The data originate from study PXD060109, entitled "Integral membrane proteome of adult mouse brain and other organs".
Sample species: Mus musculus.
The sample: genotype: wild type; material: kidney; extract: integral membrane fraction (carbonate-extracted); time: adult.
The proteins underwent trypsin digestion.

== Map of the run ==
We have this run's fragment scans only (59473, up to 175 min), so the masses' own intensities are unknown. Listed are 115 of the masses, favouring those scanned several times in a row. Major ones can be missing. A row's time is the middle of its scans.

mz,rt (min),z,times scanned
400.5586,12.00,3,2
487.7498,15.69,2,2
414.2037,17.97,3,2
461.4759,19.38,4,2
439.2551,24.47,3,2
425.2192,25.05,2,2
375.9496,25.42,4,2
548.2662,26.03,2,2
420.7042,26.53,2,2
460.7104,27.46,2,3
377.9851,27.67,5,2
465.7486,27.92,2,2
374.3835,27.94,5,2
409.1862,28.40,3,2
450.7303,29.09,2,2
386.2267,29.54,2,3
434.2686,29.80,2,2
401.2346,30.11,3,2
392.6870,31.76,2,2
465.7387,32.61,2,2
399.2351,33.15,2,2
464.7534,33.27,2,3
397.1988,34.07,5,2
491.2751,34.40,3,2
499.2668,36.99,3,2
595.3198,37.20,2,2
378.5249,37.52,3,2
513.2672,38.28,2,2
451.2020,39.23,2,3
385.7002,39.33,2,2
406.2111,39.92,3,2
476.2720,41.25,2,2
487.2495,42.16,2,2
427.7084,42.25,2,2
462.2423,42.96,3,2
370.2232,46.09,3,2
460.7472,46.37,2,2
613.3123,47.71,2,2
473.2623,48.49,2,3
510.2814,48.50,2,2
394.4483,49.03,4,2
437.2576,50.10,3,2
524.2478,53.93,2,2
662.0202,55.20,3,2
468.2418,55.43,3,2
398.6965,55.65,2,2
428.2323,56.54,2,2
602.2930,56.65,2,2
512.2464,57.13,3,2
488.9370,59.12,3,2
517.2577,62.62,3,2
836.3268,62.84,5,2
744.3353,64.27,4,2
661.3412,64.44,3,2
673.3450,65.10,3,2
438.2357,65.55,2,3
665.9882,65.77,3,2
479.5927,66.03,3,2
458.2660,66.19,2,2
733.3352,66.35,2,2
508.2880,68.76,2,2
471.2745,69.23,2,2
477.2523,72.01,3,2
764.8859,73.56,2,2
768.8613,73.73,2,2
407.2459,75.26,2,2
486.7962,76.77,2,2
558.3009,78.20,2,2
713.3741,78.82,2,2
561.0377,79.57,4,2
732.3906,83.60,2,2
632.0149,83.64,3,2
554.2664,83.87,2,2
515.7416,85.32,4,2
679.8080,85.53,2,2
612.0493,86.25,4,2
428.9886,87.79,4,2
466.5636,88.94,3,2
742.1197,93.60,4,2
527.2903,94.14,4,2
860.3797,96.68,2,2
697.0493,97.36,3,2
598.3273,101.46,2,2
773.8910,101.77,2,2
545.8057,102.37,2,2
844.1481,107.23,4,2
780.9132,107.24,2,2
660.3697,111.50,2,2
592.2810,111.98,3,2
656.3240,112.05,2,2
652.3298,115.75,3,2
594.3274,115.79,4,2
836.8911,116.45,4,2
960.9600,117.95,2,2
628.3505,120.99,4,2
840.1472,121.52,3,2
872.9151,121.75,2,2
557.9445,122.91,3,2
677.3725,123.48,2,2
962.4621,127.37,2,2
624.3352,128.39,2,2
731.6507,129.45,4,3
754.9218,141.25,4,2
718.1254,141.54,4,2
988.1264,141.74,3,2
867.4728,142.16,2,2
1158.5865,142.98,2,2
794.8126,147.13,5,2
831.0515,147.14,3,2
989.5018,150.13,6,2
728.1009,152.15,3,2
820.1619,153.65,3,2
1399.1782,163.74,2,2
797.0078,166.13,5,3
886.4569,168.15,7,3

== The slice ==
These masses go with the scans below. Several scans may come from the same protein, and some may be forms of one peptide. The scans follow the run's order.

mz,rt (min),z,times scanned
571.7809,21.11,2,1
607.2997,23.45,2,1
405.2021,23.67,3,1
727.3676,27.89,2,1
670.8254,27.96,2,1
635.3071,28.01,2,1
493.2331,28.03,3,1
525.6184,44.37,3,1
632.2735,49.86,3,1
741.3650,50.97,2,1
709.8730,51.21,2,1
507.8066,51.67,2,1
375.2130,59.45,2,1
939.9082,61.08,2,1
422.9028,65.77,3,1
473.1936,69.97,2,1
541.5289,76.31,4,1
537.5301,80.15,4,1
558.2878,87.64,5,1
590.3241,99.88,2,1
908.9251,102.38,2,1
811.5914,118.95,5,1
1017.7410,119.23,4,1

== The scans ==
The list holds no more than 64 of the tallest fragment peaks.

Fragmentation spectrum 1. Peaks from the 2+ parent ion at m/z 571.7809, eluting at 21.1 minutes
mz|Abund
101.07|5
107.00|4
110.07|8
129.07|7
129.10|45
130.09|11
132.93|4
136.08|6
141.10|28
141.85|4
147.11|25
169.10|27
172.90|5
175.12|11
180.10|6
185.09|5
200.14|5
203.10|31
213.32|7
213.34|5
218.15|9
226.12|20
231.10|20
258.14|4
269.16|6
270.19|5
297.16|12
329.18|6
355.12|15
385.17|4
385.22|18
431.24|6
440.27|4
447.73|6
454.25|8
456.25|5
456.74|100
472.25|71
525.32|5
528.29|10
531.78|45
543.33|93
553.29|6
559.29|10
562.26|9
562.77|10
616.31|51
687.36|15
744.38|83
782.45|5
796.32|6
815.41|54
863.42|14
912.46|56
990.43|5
Annotated peaks: imm Q at 101.07; internal AG at 129.07; internal PA-CO at 141.10; internal PA at 169.10; y1 at 175.12; a2 at 203.10; internal PAG at 226.12; b2 at 231.10; internal PAGA at 297.16; y4 at 431.24; y11^2 at 456.74; y6 at 559.29; y7 at 616.31; y8 at 687.36; y9 at 744.38; y10 at 815.41; y11 at 912.46
Proposed peptides:
1. TEPAGAGGAAGQR [very high, 99%]
Source protein: Solute carrier family 35 (UDP-N-acetylglucosamine (UDP-GlcNAc) transporter), member 3 (Slc35a3, E9Q3V2)

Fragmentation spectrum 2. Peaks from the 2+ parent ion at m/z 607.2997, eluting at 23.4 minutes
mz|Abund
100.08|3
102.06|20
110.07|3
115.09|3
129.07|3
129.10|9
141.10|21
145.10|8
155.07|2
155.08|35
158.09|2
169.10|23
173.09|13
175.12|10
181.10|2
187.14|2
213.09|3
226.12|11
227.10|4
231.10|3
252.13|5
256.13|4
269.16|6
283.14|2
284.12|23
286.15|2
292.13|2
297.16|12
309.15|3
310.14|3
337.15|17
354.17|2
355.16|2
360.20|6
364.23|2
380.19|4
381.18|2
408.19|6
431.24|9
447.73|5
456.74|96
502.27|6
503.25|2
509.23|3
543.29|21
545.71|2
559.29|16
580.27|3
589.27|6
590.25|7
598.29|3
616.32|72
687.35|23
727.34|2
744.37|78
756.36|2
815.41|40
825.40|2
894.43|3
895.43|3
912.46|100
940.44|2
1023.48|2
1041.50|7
Against scan 1, the neutral mass is about 71.04 Da heavier. Shared peaks include scan 1's y4, y6, y7, y8, y9, y10, y11 and y11^2.
Annotated peaks: imm E at 102.06; internal AG at 129.07; internal PA-CO at 141.10; a2 at 145.10; b2-H2O at 155.08; y1-NH3 at 158.09; internal PA at 169.10; b2 at 173.09; y1 at 175.12; internal TE-H2O at 213.09; internal PAG at 226.12; internal EP at 227.10; internal TE at 231.10; b3-H2O at 284.12; y2-NH3 at 286.15; internal PAGA at 297.16; internal PAGAG at 354.17; internal EPAG at 355.16; y3 at 360.20; b4-H2O at 381.18; y4 at 431.24; y11^2 at 456.74; y5 at 502.27; b6-H2O at 509.23; y6 at 559.29; b7-H2O at 580.27; b7 at 598.29; y7 at 616.32; y8 at 687.35; y9-NH3 at 727.34; y9 at 744.37; y10 at 815.41; y11-NH3 at 895.43; y11 at 912.46; y12 at 1041.50
Proposed peptides:
1. ATEPAGAGGAAGQR [very high, 99%]
Source protein: Solute carrier family 35 (UDP-N-acetylglucosamine (UDP-GlcNAc) transporter), member 3 (Slc35a3, E9Q3V2)

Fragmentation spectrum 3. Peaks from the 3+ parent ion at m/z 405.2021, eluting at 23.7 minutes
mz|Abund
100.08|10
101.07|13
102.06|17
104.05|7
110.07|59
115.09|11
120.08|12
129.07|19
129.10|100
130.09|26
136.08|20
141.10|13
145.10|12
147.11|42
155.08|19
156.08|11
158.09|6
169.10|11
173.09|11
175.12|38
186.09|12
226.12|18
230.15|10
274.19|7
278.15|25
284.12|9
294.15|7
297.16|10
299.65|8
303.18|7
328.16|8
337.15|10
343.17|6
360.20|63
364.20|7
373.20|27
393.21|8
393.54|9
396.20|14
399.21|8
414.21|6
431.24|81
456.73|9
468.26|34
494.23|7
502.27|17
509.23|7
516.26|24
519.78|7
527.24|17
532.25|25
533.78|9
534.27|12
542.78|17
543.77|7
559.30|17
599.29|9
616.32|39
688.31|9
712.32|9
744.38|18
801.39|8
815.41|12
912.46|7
Same neutral mass as scan 2, in a different charge state and at about the same time. Recurring here: scan 2's y4, y5, y6, y7, y9, y10, y11 and y11^2.
Annotated peaks: imm Q at 101.07; imm E at 102.06; a2 at 145.10; b2-H2O at 155.08; y1-NH3 at 158.09; b2 at 173.09; y1 at 175.12; internal GAG at 186.09; internal PAG at 226.12; b3-H2O at 284.12; internal PAGA at 297.16; y2 at 303.18; y3-NH3 at 343.17; y3 at 360.20; y4-NH3 at 414.21; y4 at 431.24; y11^2 at 456.73; y5 at 502.27; b6-H2O at 509.23; b6 at 527.24; y6 at 559.30; y7-NH3 at 599.29; y7 at 616.32; b9 at 712.32; y9 at 744.38; y10 at 815.41; y11 at 912.46
Proposed peptides:
1. ATEPAGAGGAAGQR [very high, 99%]
Source protein: Solute carrier family 35 (UDP-N-acetylglucosamine (UDP-GlcNAc) transporter), member 3 (Slc35a3, E9Q3V2)

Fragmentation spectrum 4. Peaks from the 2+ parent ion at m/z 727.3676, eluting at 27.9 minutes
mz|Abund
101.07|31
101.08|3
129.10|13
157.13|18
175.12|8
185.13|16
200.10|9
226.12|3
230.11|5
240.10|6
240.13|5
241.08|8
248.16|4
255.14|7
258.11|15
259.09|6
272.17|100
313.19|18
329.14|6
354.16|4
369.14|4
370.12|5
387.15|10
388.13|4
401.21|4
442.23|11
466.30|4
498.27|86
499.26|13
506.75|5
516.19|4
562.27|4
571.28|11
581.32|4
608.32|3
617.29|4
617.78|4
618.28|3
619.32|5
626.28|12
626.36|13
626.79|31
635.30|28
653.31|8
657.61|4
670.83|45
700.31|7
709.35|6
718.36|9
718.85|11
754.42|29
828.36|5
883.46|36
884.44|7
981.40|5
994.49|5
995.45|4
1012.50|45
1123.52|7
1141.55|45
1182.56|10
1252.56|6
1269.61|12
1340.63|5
Annotated peaks: imm Q at 101.07; a2 at 157.13; y1 at 175.12; b2 at 185.13; internal AQ at 200.10; internal QE-CO at 230.11; internal QE-H2O at 240.10; internal EE-H2O at 241.08; y2-NH3 at 255.14; internal QE at 258.11; internal EE at 259.09; y2 at 272.17; b3 at 313.19; internal AQE at 329.14; internal QEE at 387.15; internal EEE at 388.13; y3 at 401.21; b4 at 442.23; y4 at 498.27; y8^2 at 506.75; internal QEEE at 516.19; y9-H2O^2 at 562.27; b5 at 571.28; y5 at 626.36; y10-NH3^2 at 626.79; y10^2 at 635.30; y11^2 at 670.83; b6 at 700.31; precursor-H2O^2 at 718.36; precursor-NH3^2 at 718.85; y6 at 754.42; b7 at 828.36; y7 at 883.46; y8-H2O at 994.49; y8 at 1012.50; y9 at 1141.55; b10 at 1182.56; y10 at 1269.61; y11 at 1340.63
Proposed peptides:
1. LAQEEEQKPEPR [very high, 99%]
Source protein: Sodium-dependent phosphate transport protein 2A (Slc34a1, Q60825)

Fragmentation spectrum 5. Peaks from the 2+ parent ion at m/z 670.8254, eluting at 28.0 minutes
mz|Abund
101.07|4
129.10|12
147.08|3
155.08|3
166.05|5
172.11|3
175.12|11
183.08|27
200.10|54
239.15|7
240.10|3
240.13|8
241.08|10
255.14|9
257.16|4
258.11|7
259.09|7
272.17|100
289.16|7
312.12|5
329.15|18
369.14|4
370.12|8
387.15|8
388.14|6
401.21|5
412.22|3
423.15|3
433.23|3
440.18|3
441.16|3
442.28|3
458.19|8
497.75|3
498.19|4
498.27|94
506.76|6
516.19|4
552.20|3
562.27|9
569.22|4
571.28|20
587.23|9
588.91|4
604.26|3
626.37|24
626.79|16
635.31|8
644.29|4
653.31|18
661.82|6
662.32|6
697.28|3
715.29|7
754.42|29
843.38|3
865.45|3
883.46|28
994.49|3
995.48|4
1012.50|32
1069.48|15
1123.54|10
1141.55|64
Relative to scan 4, the neutral mass is about 113.08 Da lighter. Shared peaks include scan 4's y3, y4, y6, y7, y8, y8^2, y9 and y10^2. Shifted by that mass: that scan's b3 to 200.10 (b2 here), b4 to 329.15 (b3 here), b5 to 458.19 (b4 here), b6 to 587.23 (b5 here), b7 to 715.29 (b6 here).
Annotated peaks: imm Q at 101.07; a2 at 172.11; y1 at 175.12; b2-NH3 at 183.08; b2 at 200.10; internal QE-H2O at 240.10; internal EE-H2O at 241.08; y2-NH3 at 255.14; internal QK at 257.16; internal QE at 258.11; internal EE at 259.09; y2 at 272.17; b3-NH3 at 312.12; b3 at 329.15; internal QEE-H2O at 369.14; internal EEE-H2O at 370.12; internal QEE at 387.15; internal EEE at 388.14; y3 at 401.21; y7-H2O^2 at 433.23; b4-H2O at 440.18; b4-NH3 at 441.16; b4 at 458.19; y8-H2O^2 at 497.75; y4 at 498.27; y8^2 at 506.76; internal QEEE at 516.19; y9-H2O^2 at 562.27; b5-H2O at 569.22; y9^2 at 571.28; b5 at 587.23; y10-NH3^2 at 626.79; y10^2 at 635.31; precursor-H2O^2 at 661.82; precursor-NH3^2 at 662.32; b6-H2O at 697.28; b6 at 715.29; y6 at 754.42; b7 at 843.38; y7-H2O at 865.45; y7 at 883.46; y8-H2O at 994.49; y8-NH3 at 995.48; y8 at 1012.50; b9 at 1069.48; y9-H2O at 1123.54; y9 at 1141.55
Proposed peptides:
1. AQEEEQKPEPR [very high, 99%]
Source protein: Sodium-dependent phosphate transport protein 2A (Slc34a1, Q60825)

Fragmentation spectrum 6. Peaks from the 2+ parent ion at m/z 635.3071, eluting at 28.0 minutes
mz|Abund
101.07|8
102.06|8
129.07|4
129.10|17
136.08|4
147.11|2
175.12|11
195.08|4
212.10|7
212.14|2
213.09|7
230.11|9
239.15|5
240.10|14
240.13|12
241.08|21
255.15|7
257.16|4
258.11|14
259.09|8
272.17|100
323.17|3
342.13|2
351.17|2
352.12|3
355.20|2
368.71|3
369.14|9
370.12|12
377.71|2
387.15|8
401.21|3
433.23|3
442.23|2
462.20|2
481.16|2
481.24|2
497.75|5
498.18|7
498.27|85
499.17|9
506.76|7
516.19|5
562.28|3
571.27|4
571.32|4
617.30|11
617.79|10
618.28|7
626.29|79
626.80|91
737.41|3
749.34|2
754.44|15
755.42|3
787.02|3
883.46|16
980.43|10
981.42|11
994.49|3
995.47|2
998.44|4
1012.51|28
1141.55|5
Relative to scan 5, the neutral mass is about 71.04 Da lighter. Recurring here: that scan's y1, y2, y3, y4, y7, y8, y8^2 and y9. Moved by the same mass: scan 5's b3 to 258.11 (b2 here), b4 to 387.15 (b3 here), b5 to 516.19 (b4 here), b9 to 998.44 (b8 here).
Annotated peaks: a1 at 101.07; imm E at 102.06; y1 at 175.12; a2 at 230.11; b2-H2O at 240.10; b2-NH3 at 241.08; y2-NH3 at 255.15; internal QK at 257.16; b2 at 258.11; internal EE at 259.09; y2 at 272.17; internal KPE at 355.20; y6-H2O^2 at 368.71; b3-H2O at 369.14; b3-NH3 at 370.12; y6^2 at 377.71; b3 at 387.15; y3 at 401.21; y7-H2O^2 at 433.23; y7^2 at 442.23; y4-NH3 at 481.24; y8-H2O^2 at 497.75; b4-H2O at 498.18; y4 at 498.27; b4-NH3 at 499.17; y8^2 at 506.76; b4 at 516.19; y9-H2O^2 at 562.28; precursor-H2O^2 at 626.29; precursor-NH3^2 at 626.80; y7 at 883.46; b8-H2O at 980.43; b8-NH3 at 981.42; y8-H2O at 994.49; y8-NH3 at 995.47; b8 at 998.44; y8 at 1012.51; y9 at 1141.55
Proposed peptides:
1. QEEEQKPEPR [very high, 99%]
Source protein: Sodium-dependent phosphate transport protein 2A (Slc34a1, Q60825)

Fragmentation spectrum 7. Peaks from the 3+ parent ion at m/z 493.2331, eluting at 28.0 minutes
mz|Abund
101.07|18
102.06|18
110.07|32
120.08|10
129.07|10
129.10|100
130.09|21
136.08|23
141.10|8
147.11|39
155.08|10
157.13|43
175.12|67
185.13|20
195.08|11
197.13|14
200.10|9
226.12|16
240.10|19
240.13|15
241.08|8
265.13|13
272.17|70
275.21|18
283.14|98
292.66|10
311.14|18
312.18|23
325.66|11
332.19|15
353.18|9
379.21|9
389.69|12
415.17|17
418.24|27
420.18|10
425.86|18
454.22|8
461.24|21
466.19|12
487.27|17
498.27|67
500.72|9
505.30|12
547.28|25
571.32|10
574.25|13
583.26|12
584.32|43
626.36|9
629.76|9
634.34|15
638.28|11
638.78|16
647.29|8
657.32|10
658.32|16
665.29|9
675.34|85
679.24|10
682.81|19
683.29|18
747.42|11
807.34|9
Relative to scan 4, the neutral mass is about 23.96 Da heavier. Shared peaks include scan 4's b2, y1, y2, y4 and y5. Moved by the same mass, divided by the ion's charge: scan 4's y10^2 to 647.29, y11^2 to 682.81.
Annotated peaks: imm Q at 101.07; imm E at 102.06; a2 at 157.13; y1 at 175.12; b2 at 185.13; y2 at 272.17; y7^2 at 454.22; y4 at 498.27; y9-H2O^2 at 574.25; y9^2 at 583.26; y5 at 626.36; y10-H2O^2 at 638.28; y10-NH3^2 at 638.78; y10^2 at 647.29; y11^2 at 682.81
Proposed peptides:
1. LAQEEEQKPEPR and an aluminium ion in place of three protons (+23.958 Da), position not fixed by the fragments [high, 90%]
Source protein: Sodium-dependent phosphate transport protein 2A (Slc34a1, Q60825)

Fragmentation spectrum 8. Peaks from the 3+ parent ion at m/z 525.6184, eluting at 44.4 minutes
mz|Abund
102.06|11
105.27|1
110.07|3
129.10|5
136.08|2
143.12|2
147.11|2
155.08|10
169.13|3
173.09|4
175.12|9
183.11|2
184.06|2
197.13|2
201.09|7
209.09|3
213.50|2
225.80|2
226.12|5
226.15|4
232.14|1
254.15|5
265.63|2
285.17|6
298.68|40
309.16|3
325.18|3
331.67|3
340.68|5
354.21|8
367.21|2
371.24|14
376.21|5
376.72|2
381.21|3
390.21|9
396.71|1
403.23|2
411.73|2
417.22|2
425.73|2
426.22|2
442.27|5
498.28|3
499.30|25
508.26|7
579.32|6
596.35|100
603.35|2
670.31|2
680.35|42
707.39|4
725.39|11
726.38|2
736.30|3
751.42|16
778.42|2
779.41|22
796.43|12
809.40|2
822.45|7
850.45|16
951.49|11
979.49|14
Annotated peaks: imm E at 102.06; internal PG at 155.08; internal PV-CO at 169.13; internal AE-CO at 173.09; y1 at 175.12; internal PV at 197.13; internal AE at 201.09; internal QP at 226.12; internal PGV at 254.15; b2 at 285.17; y6^2 at 298.68; internal PGVA at 325.18; b7-H2O^2 at 331.67; b7^2 at 340.68; y3-NH3 at 354.21; y3 at 371.24; b8-H2O^2 at 381.21; b8^2 at 390.21; b9-NH3^2 at 417.22; b9^2 at 425.73; y4 at 442.27; y5 at 499.30; b5-H2O at 508.26; y6-NH3 at 579.32; y6 at 596.35; b7 at 680.35; y7-H2O at 707.39; y7 at 725.39; a8 at 751.42; y8-H2O at 778.42; b8 at 779.41; y8 at 796.43; b9 at 850.45; b10 at 979.49
Proposed peptides:
1. RQPGSPGVAEPGAPVR [very high, 99%]
Source protein: Solute carrier family 35 (UDP-N-acetylglucosamine (UDP-GlcNAc) transporter), member 3 (Slc35a3, E9Q3V2)

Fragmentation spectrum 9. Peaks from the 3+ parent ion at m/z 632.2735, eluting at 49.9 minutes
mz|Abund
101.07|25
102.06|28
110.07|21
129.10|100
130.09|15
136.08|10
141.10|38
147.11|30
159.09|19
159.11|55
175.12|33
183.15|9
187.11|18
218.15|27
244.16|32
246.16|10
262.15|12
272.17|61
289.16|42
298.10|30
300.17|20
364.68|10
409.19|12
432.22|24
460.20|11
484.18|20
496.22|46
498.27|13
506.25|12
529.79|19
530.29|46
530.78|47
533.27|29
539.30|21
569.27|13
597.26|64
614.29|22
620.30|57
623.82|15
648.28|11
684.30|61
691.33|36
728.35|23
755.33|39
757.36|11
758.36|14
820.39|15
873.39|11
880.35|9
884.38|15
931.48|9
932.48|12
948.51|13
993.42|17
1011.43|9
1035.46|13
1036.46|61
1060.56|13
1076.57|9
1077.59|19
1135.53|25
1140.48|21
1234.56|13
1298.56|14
Annotated peaks: imm E at 102.06; imm H at 110.07; imm W at 159.09; y1 at 175.12; y2 at 262.15; a2 at 272.17; b2 at 300.17; y3 at 409.19; y4-CH4SO at 432.22; b3 at 460.20; internal WC(+57.02)H at 484.18; y4 at 496.22; y5-CH4SO at 533.27; a4 at 569.27; b4 at 597.26; y6-CH4SO at 620.30; y6 at 684.30; y7 at 755.33; y8 at 884.38; b8-H2O at 993.42; b8 at 1011.43; b9 at 1140.48; y12-CH4SO at 1234.56; b11 at 1298.56
Proposed peptides:
1. IWC(+57.02)HPDTTEASTSM(+15.99)SR [very high, 99%]
Source protein: Sodium-dependent phosphate transport protein 2A (Slc34a1, Q60825)

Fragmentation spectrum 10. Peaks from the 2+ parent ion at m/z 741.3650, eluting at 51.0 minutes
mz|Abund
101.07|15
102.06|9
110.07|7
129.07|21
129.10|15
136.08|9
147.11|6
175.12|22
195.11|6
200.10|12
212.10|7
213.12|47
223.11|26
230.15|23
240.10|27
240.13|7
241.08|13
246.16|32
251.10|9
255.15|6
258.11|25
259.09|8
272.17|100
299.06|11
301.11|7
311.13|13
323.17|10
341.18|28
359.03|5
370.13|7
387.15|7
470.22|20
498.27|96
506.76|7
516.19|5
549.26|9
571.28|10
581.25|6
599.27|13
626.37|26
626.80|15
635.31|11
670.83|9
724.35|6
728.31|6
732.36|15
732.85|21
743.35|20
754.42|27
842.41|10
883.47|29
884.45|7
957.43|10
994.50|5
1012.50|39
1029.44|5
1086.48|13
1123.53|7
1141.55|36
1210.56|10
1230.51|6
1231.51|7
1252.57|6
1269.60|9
Against scan 4, the neutral mass is about 27.99 Da heavier. The peaks in common include that scan's y4, y6, y7, y8, y8^2, y9, y10 and y11^2. Shifted by that mass: that scan's b2 to 213.12, b3 to 341.18, b4 to 470.22, b5 to 599.27, b6 to 728.31.
Annotated peaks: imm Q at 101.07; imm E at 102.06; y1 at 175.12; b2-H2O at 195.11; internal AQ at 200.10; b2 at 213.12; internal QE-H2O at 240.10; internal EE-H2O at 241.08; y2-NH3 at 255.15; internal QE at 258.11; internal EE at 259.09; y2 at 272.17; b3-H2O at 323.17; b3 at 341.18; internal QEE at 387.15; b4 at 470.22; y4 at 498.27; y8^2 at 506.76; internal QEEE at 516.19; y9^2 at 571.28; b5-H2O at 581.25; b5 at 599.27; y10-NH3^2 at 626.80; y11^2 at 670.83; b6 at 728.31; precursor-H2O^2 at 732.36; precursor-NH3^2 at 732.85; y6 at 754.42; y7 at 883.47; y8-H2O at 994.50; y8 at 1012.50; y9-H2O at 1123.53; y9 at 1141.55; b10 at 1210.56; y10-NH3 at 1252.57; y10 at 1269.60
Proposed peptides:
1. (+27.99)-LAQEEEQKPEPR [high, 85%]
2. anything else [very low, 15%]
Source protein: Sodium-dependent phosphate transport protein 2A (Slc34a1, Q60825)

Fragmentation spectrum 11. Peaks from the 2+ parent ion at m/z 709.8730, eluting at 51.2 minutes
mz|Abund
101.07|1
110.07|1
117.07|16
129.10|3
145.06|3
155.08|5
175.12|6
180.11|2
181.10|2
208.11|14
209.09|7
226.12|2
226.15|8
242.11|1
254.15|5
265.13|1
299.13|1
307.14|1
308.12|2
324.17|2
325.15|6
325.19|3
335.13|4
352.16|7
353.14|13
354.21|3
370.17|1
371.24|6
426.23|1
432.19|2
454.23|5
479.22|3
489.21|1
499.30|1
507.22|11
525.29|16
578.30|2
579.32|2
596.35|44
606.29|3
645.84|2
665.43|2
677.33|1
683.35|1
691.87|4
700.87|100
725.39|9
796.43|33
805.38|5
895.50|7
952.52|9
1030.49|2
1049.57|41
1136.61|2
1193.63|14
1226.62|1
Compared with scan 8, the neutral mass is about 156.10 Da lighter. Shared peaks include scan 8's y1, y3, y5, y6, y7 and y8.
Annotated peaks: a1 at 101.07; internal GS-CO at 117.07; internal GS at 145.06; internal PG at 155.08; y1 at 175.12; b2-H2O at 208.11; b2-NH3 at 209.09; b2 at 226.12; internal PGS at 242.11; internal PGV at 254.15; b3-H2O at 265.13; internal GSPG at 299.13; internal PGVA at 325.19; b4-H2O at 352.16; b4-NH3 at 353.14; y3-NH3 at 354.21; b4 at 370.17; y3 at 371.24; internal PGVAE at 454.23; y5 at 499.30; b6-NH3 at 507.22; y11^2 at 525.29; y6-NH3 at 579.32; y6 at 596.35; b7-NH3 at 606.29; y14^2 at 645.84; b8-NH3 at 677.33; precursor-H2O^2 at 700.87; y7 at 725.39; y8 at 796.43; b9-H2O at 805.38; y9 at 895.50; y10 at 952.52; b12-H2O at 1030.49; y11 at 1049.57; y12 at 1136.61; y13 at 1193.63; b14-H2O at 1226.62
Proposed peptides:
1. QPGSPGVAEPGAPVR [very high, 99%]
Source protein: Solute carrier family 35 (UDP-N-acetylglucosamine (UDP-GlcNAc) transporter), member 3 (Slc35a3, E9Q3V2)

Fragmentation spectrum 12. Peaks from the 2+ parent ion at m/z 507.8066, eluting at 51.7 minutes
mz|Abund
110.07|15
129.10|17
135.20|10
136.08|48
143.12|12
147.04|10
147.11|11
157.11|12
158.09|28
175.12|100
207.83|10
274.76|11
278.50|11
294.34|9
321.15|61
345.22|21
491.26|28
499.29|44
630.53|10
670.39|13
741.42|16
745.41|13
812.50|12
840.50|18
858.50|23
Annotated peaks: y1-H2O at 157.11; y1-NH3 at 158.09; y1 at 175.12; y3 at 345.22; precursor-NH3^2 at 499.29; b6 at 670.39; b7 at 741.42; y7 at 745.41; a8 at 812.50; b8 at 840.50; y8 at 858.50
Proposed peptides:
1. RLGLTEAVR [high, 90%]
Source protein: Solute carrier family 35 (UDP-N-acetylglucosamine (UDP-GlcNAc) transporter), member 3 (Slc35a3, E9Q3V2)

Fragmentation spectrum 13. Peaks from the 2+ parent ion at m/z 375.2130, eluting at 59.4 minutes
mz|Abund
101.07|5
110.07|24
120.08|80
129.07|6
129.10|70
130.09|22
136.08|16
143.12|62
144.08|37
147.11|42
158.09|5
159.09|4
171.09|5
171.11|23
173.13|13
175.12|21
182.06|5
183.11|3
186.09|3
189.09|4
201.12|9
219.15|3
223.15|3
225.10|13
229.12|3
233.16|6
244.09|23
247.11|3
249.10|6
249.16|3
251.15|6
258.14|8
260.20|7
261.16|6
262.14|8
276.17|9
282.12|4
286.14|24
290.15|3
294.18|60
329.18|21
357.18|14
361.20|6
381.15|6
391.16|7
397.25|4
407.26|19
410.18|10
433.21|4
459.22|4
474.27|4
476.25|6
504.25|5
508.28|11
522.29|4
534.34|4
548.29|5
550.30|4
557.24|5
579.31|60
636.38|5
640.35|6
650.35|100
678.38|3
Annotated peaks: internal AG-CO at 101.07; imm F at 120.08; internal AG at 129.07; y1-H2O at 129.10; y1-NH3 at 130.09; a2 at 143.12; y1 at 147.11; b2 at 171.11; internal DI-CO at 201.12; internal DI at 229.12; internal IF-CO at 233.16; internal AGD at 244.09; internal IF at 261.16; y2-H2O at 276.17; internal GDI at 286.14; y2 at 294.18; internal AGDI at 357.18; y3 at 407.26; internal GDIF at 433.21; y4 at 522.29; y5 at 579.31; y6 at 650.35
Proposed peptides:
1. VAGDIFK [very high, 99%]
Source protein: Sodium-dependent phosphate transport protein 2A (Slc34a1, Q60825)

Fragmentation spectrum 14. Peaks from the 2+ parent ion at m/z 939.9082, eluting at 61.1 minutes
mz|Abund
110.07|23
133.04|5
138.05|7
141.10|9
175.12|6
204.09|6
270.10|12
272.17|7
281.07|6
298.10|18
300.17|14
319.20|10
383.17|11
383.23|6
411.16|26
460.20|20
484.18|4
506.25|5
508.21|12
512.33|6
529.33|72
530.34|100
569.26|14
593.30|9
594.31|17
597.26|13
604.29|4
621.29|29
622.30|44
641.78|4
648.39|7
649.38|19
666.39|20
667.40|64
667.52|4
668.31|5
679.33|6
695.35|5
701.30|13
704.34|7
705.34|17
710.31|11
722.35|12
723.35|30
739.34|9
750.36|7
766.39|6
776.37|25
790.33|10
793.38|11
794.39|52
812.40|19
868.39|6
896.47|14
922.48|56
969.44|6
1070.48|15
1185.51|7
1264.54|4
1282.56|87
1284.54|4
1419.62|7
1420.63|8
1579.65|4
Relative to scan 9, the neutral mass is about 16.00 Da lighter. The peaks in common include that scan's b2, b3, b4 and y1. Shifted by that mass: that scan's y6 to 668.31, y7 to 739.34, y8 to 868.39.
Annotated peaks: imm H at 110.07; imm C(cam) at 133.04; y1 at 175.12; a2 at 272.17; b2 at 300.17; b3 at 460.20; internal WC(+57.02)H at 484.18; a4 at 569.26; b4 at 597.26; y12^2 at 641.78; y6 at 668.31; y13-H2O^2 at 701.30; y13^2 at 710.31; y7 at 739.34; y14^2 at 790.33; y8 at 868.39; y9 at 969.44; y10 at 1070.48; y11 at 1185.51; y12-H2O at 1264.54; y12 at 1282.56; y13 at 1419.62; y13+i at 1420.63; y14 at 1579.65
Proposed peptides:
1. IWC(+57.02)HPDTTEASTSMSR [very high, 99%]
Source protein: Sodium-dependent phosphate transport protein 2A (Slc34a1, Q60825)

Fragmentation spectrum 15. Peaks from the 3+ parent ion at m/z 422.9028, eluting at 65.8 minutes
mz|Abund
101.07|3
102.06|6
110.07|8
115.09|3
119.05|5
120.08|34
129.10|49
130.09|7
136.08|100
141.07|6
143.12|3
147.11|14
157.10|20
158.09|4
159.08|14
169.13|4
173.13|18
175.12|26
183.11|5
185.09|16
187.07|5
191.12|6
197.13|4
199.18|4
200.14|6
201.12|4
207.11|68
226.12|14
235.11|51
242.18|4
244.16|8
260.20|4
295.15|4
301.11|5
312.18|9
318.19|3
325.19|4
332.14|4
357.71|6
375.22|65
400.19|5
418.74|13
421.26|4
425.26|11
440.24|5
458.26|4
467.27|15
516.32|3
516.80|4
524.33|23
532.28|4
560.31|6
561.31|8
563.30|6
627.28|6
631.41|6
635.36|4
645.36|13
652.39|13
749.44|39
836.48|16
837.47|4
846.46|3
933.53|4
Annotated peaks: imm Q at 101.07; imm H at 110.07; imm Y at 136.08; internal PS-CO at 157.10; y1-NH3 at 158.09; internal VP-CO at 169.13; y1 at 175.12; internal PS at 185.09; internal VP at 197.13; a2 at 207.11; internal PQ at 226.12; b2 at 235.11; y2 at 312.18; y5-NH3^2 at 318.19; internal PQV at 325.19; y6^2 at 375.22; y7^2 at 418.74; y3 at 425.26; y8-H2O^2 at 458.26; y8^2 at 467.27; y9^2 at 516.80; y4 at 524.33; y5-NH3 at 635.36; y5 at 652.39; y6 at 749.44; y7 at 836.48; y8 at 933.53
Proposed peptides:
1. AYVPSPQVLHR [very high, 99%]
Source protein: Sodium-dependent phosphate transport protein 2A (Slc34a1, Q60825)

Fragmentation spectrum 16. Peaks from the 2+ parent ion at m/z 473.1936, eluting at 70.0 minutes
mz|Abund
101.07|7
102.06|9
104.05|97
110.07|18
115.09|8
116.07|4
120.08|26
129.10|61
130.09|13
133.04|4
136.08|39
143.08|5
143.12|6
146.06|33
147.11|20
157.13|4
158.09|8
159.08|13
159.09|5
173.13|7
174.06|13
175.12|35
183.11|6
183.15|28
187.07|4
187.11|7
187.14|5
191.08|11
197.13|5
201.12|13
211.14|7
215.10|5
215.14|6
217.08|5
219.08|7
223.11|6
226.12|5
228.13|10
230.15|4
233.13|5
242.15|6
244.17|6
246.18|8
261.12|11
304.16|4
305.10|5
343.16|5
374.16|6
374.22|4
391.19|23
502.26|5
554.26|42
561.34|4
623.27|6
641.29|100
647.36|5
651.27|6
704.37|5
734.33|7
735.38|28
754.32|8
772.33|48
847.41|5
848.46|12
Annotated peaks: imm E at 102.06; imm M at 104.05; imm Y at 136.08; a1 at 146.06; y1-NH3 at 158.09; b1 at 174.06; y1 at 175.12; internal MS-CO at 191.08; internal SE at 217.08; internal MS at 219.08; y2 at 304.16; b2 at 305.10; y3 at 391.19; y4 at 554.26; y5-H2O at 623.27; y5 at 641.29; y6-H2O at 754.32; y6 at 772.33
Proposed peptides:
1. (+42.01)-MMSYSER [very high, 99%]
Source protein: Sodium-dependent phosphate transport protein 2A (Slc34a1, Q60825)

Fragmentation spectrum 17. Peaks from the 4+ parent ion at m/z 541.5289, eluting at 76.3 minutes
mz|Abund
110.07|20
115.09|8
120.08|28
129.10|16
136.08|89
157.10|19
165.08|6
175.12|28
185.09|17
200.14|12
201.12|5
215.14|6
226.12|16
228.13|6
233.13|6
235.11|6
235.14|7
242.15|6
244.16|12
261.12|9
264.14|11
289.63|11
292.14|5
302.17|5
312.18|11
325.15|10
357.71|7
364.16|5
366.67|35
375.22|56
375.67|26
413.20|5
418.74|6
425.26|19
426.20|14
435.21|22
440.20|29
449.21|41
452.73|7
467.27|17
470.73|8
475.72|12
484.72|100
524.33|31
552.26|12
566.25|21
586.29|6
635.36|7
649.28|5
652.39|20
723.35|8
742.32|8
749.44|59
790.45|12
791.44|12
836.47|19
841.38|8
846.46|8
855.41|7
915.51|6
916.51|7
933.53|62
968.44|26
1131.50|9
Against scan 15, this peptide measures about 896.40 Da heavier. The peaks in common include scan 15's y4, y5, y6, y6^2, y7, y7^2, y8 and y8^2. Shifted by that mass: scan 15's b2 to 1131.50 (b10 here).
Annotated peaks: imm H at 110.07; imm F at 120.08; imm Y at 136.08; internal PS-CO at 157.10; y1 at 175.12; internal PS at 185.09; internal QV-CO at 200.14; internal PQ at 226.12; internal QV at 228.13; internal AY at 235.11; b4^2 at 261.12; b5^2 at 289.63; y2 at 312.18; b6^2 at 325.15; b7-H2O^2 at 366.67; y6^2 at 375.22; b7^2 at 375.67; y7^2 at 418.74; y3 at 425.26; b8-H2O^2 at 440.20; b8^2 at 449.21; y8^2 at 467.27; b9-H2O^2 at 475.72; b9^2 at 484.72; y4 at 524.33; b10^2 at 566.25; y5-NH3 at 635.36; b6 at 649.28; y5 at 652.39; y6 at 749.44; y7 at 836.47; y8-H2O at 915.51; y8-NH3 at 916.51; y8 at 933.53; b9 at 968.44; b10 at 1131.50
Proposed peptides:
1. HM(+15.99)VHGATFAYVPSPQVLHR [very high, 99%]
Source protein: Sodium-dependent phosphate transport protein 2A (Slc34a1, Q60825)

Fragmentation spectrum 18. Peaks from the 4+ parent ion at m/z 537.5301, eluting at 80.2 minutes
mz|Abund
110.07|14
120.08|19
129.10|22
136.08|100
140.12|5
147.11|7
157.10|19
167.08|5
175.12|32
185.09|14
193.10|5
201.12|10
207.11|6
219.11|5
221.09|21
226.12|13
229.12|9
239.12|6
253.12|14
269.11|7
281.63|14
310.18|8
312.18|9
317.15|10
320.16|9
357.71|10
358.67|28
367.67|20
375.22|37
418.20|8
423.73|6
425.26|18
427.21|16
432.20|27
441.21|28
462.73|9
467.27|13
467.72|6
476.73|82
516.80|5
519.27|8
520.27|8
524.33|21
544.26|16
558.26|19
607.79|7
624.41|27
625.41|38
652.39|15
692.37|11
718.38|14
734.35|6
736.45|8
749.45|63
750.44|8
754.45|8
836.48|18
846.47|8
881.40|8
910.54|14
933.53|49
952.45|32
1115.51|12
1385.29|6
Compared with scan 17, this peptide measures about 16.00 Da lighter. Recurring here: scan 17's y3, y4, y5, y6, y6^2, y7, y8 and y8^2. Shifted by that mass, divided by the ion's charge: scan 17's b4^2 to 253.12, b5^2 to 281.63, b6^2 to 317.15, b7^2 to 367.67, b8^2 to 441.21.
Annotated peaks: imm H at 110.07; imm F at 120.08; imm Y at 136.08; internal PS-CO at 157.10; internal PS-H2O at 167.08; y1 at 175.12; internal PS at 185.09; internal FA at 219.11; internal PQ at 226.12; b4^2 at 253.12; b2 at 269.11; b5^2 at 281.63; y2 at 312.18; b6^2 at 317.15; internal ATF at 320.16; b7-H2O^2 at 358.67; b7^2 at 367.67; y6^2 at 375.22; y3 at 425.26; b8-H2O^2 at 432.20; b8^2 at 441.21; y8^2 at 467.27; b9-H2O^2 at 467.72; b9^2 at 476.73; y9^2 at 516.80; y4 at 524.33; b10^2 at 558.26; b11^2 at 607.79; y5 at 652.39; b7 at 734.35; y6 at 749.45; y7 at 836.48; b8 at 881.40; y8 at 933.53; b9 at 952.45; b10 at 1115.51
Proposed peptides:
1. HMVHGATFAYVPSPQVLHR [very high, 99%]
Source protein: Sodium-dependent phosphate transport protein 2A (Slc34a1, Q60825)

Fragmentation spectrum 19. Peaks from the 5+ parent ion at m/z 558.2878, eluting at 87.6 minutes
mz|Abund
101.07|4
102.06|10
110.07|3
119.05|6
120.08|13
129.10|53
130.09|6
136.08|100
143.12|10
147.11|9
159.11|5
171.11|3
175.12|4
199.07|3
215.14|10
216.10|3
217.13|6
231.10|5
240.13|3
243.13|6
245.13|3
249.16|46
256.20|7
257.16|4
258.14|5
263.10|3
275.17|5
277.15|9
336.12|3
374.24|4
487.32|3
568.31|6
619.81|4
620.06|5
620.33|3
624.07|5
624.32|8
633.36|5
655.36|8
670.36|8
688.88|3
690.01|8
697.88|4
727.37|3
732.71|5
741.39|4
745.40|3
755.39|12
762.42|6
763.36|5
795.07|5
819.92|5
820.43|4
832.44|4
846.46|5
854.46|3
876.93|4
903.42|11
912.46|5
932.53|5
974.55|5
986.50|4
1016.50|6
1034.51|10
Annotated peaks: imm Q at 101.07; imm E at 102.06; imm F at 120.08; y1-H2O at 129.10; y1-NH3 at 130.09; imm Y at 136.08; y1 at 147.11; internal LE-CO at 215.14; internal PF-CO at 217.13; internal TE at 231.10; internal LE at 243.13; internal PF at 245.13; a2 at 249.16; y2-H2O at 257.16; y2-NH3 at 258.14; y2 at 275.17; b2 at 277.15; y3 at 374.24; y4 at 487.32; y10^2 at 633.36; y11-H2O^2 at 688.88; y17^3 at 690.01; y11^2 at 697.88; y18^3 at 732.71; y12^2 at 755.39; y13^2 at 819.92; y7 at 846.46; y14^2 at 876.93; y15^2 at 912.46; y8 at 974.55; y17^2 at 1034.51
Proposed peptides:
1. YLESVKPFANEDEYKKTEEIVQK [very high, 99%]
Source protein: Peroxisomal carnitine O-octanoyltransferase (Crot, Q9DC50)

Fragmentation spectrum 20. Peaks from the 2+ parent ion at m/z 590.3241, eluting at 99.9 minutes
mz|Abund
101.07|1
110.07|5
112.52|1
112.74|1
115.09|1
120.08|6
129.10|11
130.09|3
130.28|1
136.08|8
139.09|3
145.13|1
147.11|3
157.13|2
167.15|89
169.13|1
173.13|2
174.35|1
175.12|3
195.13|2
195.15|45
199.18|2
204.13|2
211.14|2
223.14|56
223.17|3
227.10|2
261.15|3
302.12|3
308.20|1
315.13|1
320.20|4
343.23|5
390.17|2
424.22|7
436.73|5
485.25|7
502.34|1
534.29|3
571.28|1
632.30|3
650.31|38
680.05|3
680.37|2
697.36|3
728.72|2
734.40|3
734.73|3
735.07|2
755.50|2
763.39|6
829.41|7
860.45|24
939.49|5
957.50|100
Annotated peaks: none made
Proposed peptides: unidentified

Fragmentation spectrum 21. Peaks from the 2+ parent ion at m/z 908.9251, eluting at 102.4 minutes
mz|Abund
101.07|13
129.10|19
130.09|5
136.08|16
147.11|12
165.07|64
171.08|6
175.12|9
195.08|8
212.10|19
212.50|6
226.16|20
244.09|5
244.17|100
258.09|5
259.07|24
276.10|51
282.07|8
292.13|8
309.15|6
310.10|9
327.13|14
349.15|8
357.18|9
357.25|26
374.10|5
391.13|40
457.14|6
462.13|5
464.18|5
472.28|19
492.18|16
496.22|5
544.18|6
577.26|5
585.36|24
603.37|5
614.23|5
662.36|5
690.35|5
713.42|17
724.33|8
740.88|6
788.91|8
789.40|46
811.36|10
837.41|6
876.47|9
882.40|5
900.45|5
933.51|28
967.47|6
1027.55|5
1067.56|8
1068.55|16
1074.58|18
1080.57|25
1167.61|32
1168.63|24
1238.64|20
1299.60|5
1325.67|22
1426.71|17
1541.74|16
Annotated peaks: imm Q at 101.07; y1-H2O at 129.10; y1-NH3 at 130.09; imm Y at 136.08; y1 at 147.11; b2-CH4SO at 212.10; y2-H2O at 226.16; internal QD at 244.09; y2 at 244.17; b2-H2O at 258.09; b2-NH3 at 259.07; b2 at 276.10; internal YQ at 292.13; b3-CH4SO at 327.13; internal GYQ at 349.15; internal QLD at 357.18; y3 at 357.25; b3-NH3 at 374.10; b3 at 391.13; a4 at 464.18; y4 at 472.28; b4 at 492.18; internal FGYQ at 496.22; y5 at 585.36; y6 at 713.42; y8 at 933.51; y9 at 1080.57; y10 at 1167.61; y11 at 1238.64; y12 at 1325.67; y13 at 1426.71; y14 at 1541.74
Proposed peptides:
1. M(+15.99)QDTSASFGYQLDLPK [very high, 99%]
Source protein: Mitochondrial import receptor subunit TOM40 homolog (Tomm40, Q9QYA2)

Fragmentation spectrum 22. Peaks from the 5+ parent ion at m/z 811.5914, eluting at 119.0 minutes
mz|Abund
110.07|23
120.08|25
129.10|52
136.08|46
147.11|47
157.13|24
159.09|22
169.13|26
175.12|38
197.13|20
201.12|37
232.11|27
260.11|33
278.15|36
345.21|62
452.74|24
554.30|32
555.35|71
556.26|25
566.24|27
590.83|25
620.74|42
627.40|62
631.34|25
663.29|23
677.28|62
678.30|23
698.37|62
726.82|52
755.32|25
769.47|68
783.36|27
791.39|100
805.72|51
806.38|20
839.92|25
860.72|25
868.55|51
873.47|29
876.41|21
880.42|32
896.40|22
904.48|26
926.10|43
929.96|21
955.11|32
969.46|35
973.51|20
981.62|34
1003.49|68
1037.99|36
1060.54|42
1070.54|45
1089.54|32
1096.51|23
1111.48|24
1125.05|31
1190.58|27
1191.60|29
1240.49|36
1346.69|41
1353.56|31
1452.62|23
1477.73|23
Annotated peaks: imm H at 110.07; y1-H2O at 129.10; imm Y at 136.08; y1 at 147.11; y3 at 345.21; y5 at 555.35; b8 at 791.39; y22^3 at 860.72; y15^2 at 876.41; b9 at 904.48; y24^3 at 926.10; y25^3 at 955.11; b10-H2O at 973.51; b11-H2O at 1060.54; y9 at 1096.51
Proposed peptides:
1. IPGTSTYAISSLSPVTLTEHSC(+57.02)PC(+57.02)GEVLEC(+57.02)HDPLPTK [high, 90%]
Source protein: Sodium-dependent phosphate transport protein 2A (Slc34a1, Q60825)

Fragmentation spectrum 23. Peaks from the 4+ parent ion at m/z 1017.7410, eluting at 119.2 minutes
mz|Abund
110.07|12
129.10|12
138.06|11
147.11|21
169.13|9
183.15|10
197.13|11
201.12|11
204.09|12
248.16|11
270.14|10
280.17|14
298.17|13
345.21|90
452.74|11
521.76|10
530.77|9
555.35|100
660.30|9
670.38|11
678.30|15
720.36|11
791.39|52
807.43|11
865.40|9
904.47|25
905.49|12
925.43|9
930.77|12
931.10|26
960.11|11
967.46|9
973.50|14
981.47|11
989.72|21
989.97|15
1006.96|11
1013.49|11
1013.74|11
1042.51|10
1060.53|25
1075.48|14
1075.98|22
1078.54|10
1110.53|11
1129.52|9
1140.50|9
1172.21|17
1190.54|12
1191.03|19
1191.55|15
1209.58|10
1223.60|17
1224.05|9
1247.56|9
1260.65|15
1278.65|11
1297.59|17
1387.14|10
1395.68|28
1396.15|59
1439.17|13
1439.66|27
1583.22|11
Compared with scan 22, the neutral mass is about 14.01 Da heavier. The peaks in common include that scan's b8, b9, y1, y3 and y5. Moved by the same mass, divided by the ion's charge: that scan's y9 to 1110.53, y22^3 to 865.40, y24^3 to 930.77.
Annotated peaks: imm H at 110.07; y1-H2O at 129.10; y1 at 147.11; internal PV-CO at 169.13; a2 at 183.15; internal PV at 197.13; internal IS at 201.12; y2 at 248.16; internal LSP-H2O at 280.17; internal LSP at 298.17; y3 at 345.21; y5 at 555.35; y6 at 670.38; b7 at 720.36; b8 at 791.39; y7 at 807.43; y22^3 at 865.40; b9 at 904.47; y24^3 at 930.77; y24^3+i at 931.10; b10-H2O at 973.50; y8 at 981.47; y17^2 at 1006.96; precursor-NH3^4 at 1013.49; precursor-NH3^4+i at 1013.74; b11-H2O at 1060.53; y18^2 at 1075.48; y18^2+i at 1075.98; b11 at 1078.54; y9 at 1110.53; y20^2 at 1190.54; y10 at 1223.60; b13-H2O at 1260.65; b13 at 1278.65; y22^2 at 1297.59; y24-NH3^2 at 1387.14; y24^2 at 1395.68; y25^2 at 1439.17; y25^2+i at 1439.66
Proposed peptides:
1. IPGTSTYAISSLSPVTLTEHSC(+57.02)PC(+57.02)GEVLEC(+71.04)HDPLPTK [high, 90%]
Source protein: Sodium-dependent phosphate transport protein 2A (Slc34a1, Q60825)

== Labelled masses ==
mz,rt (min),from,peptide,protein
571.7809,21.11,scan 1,TEPAGAGGAAGQR,Slc35a3
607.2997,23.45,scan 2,ATEPAGAGGAAGQR,Slc35a3
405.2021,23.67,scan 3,ATEPAGAGGAAGQR,Slc35a3
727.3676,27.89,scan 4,LAQEEEQKPEPR,Slc34a1
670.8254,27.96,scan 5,AQEEEQKPEPR,Slc34a1
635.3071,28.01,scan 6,QEEEQKPEPR,Slc34a1
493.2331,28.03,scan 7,"LAQEEEQKPEPR plus an aluminium ion in place of three protons (+23.958 Da), site not determined",Slc34a1
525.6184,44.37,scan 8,RQPGSPGVAEPGAPVR,Slc35a3
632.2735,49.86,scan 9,IWC(+57.02)HPDTTEASTSM(+15.99)SR,Slc34a1
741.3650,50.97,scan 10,(+27.99)-LAQEEEQKPEPR,Slc34a1
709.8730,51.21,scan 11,QPGSPGVAEPGAPVR,Slc35a3
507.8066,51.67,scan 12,RLGLTEAVR,Slc35a3
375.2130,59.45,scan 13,VAGDIFK,Slc34a1
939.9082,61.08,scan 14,IWC(+57.02)HPDTTEASTSMSR,Slc34a1
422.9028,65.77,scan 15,AYVPSPQVLHR,Slc34a1
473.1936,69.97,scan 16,(+42.01)-MMSYSER,Slc34a1
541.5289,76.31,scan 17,HM(+15.99)VHGATFAYVPSPQVLHR,Slc34a1
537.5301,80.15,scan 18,HMVHGATFAYVPSPQVLHR,Slc34a1
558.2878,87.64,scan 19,YLESVKPFANEDEYKKTEEIVQK,Crot
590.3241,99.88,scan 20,unknown,-
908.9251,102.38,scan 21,M(+15.99)QDTSASFGYQLDLPK,Tomm40
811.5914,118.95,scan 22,IPGTSTYAISSLSPVTLTEHSC(+57.02)PC(+57.02)GEVLEC(+57.02)HDPLPTK,Slc34a1
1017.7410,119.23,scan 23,IPGTSTYAISSLSPVTLTEHSC(+57.02)PC(+57.02)GEVLEC(+71.04)HDPLPTK,Slc34a1

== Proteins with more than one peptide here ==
- Scans 1, 2, 3, 8, 11 and 12: 5 peptides of Solute carrier family 35 (UDP-N-acetylglucosamine (UDP-GlcNAc) transporter), member 3 (Slc35a3, E9Q3V2). These scans cover residues 81-103 and 111-126 of its 202 residues.
- Scans 4, 5, 6, 7, 9, 10, 13, 14, 15, 16, 17, 18, 22 and 23: 9 peptides of Sodium-dependent phosphate transport protein 2A (Slc34a1, Q60825). These scans cover residues 1-7, 22-89, 132-138 and 304-319 of its 637 residues.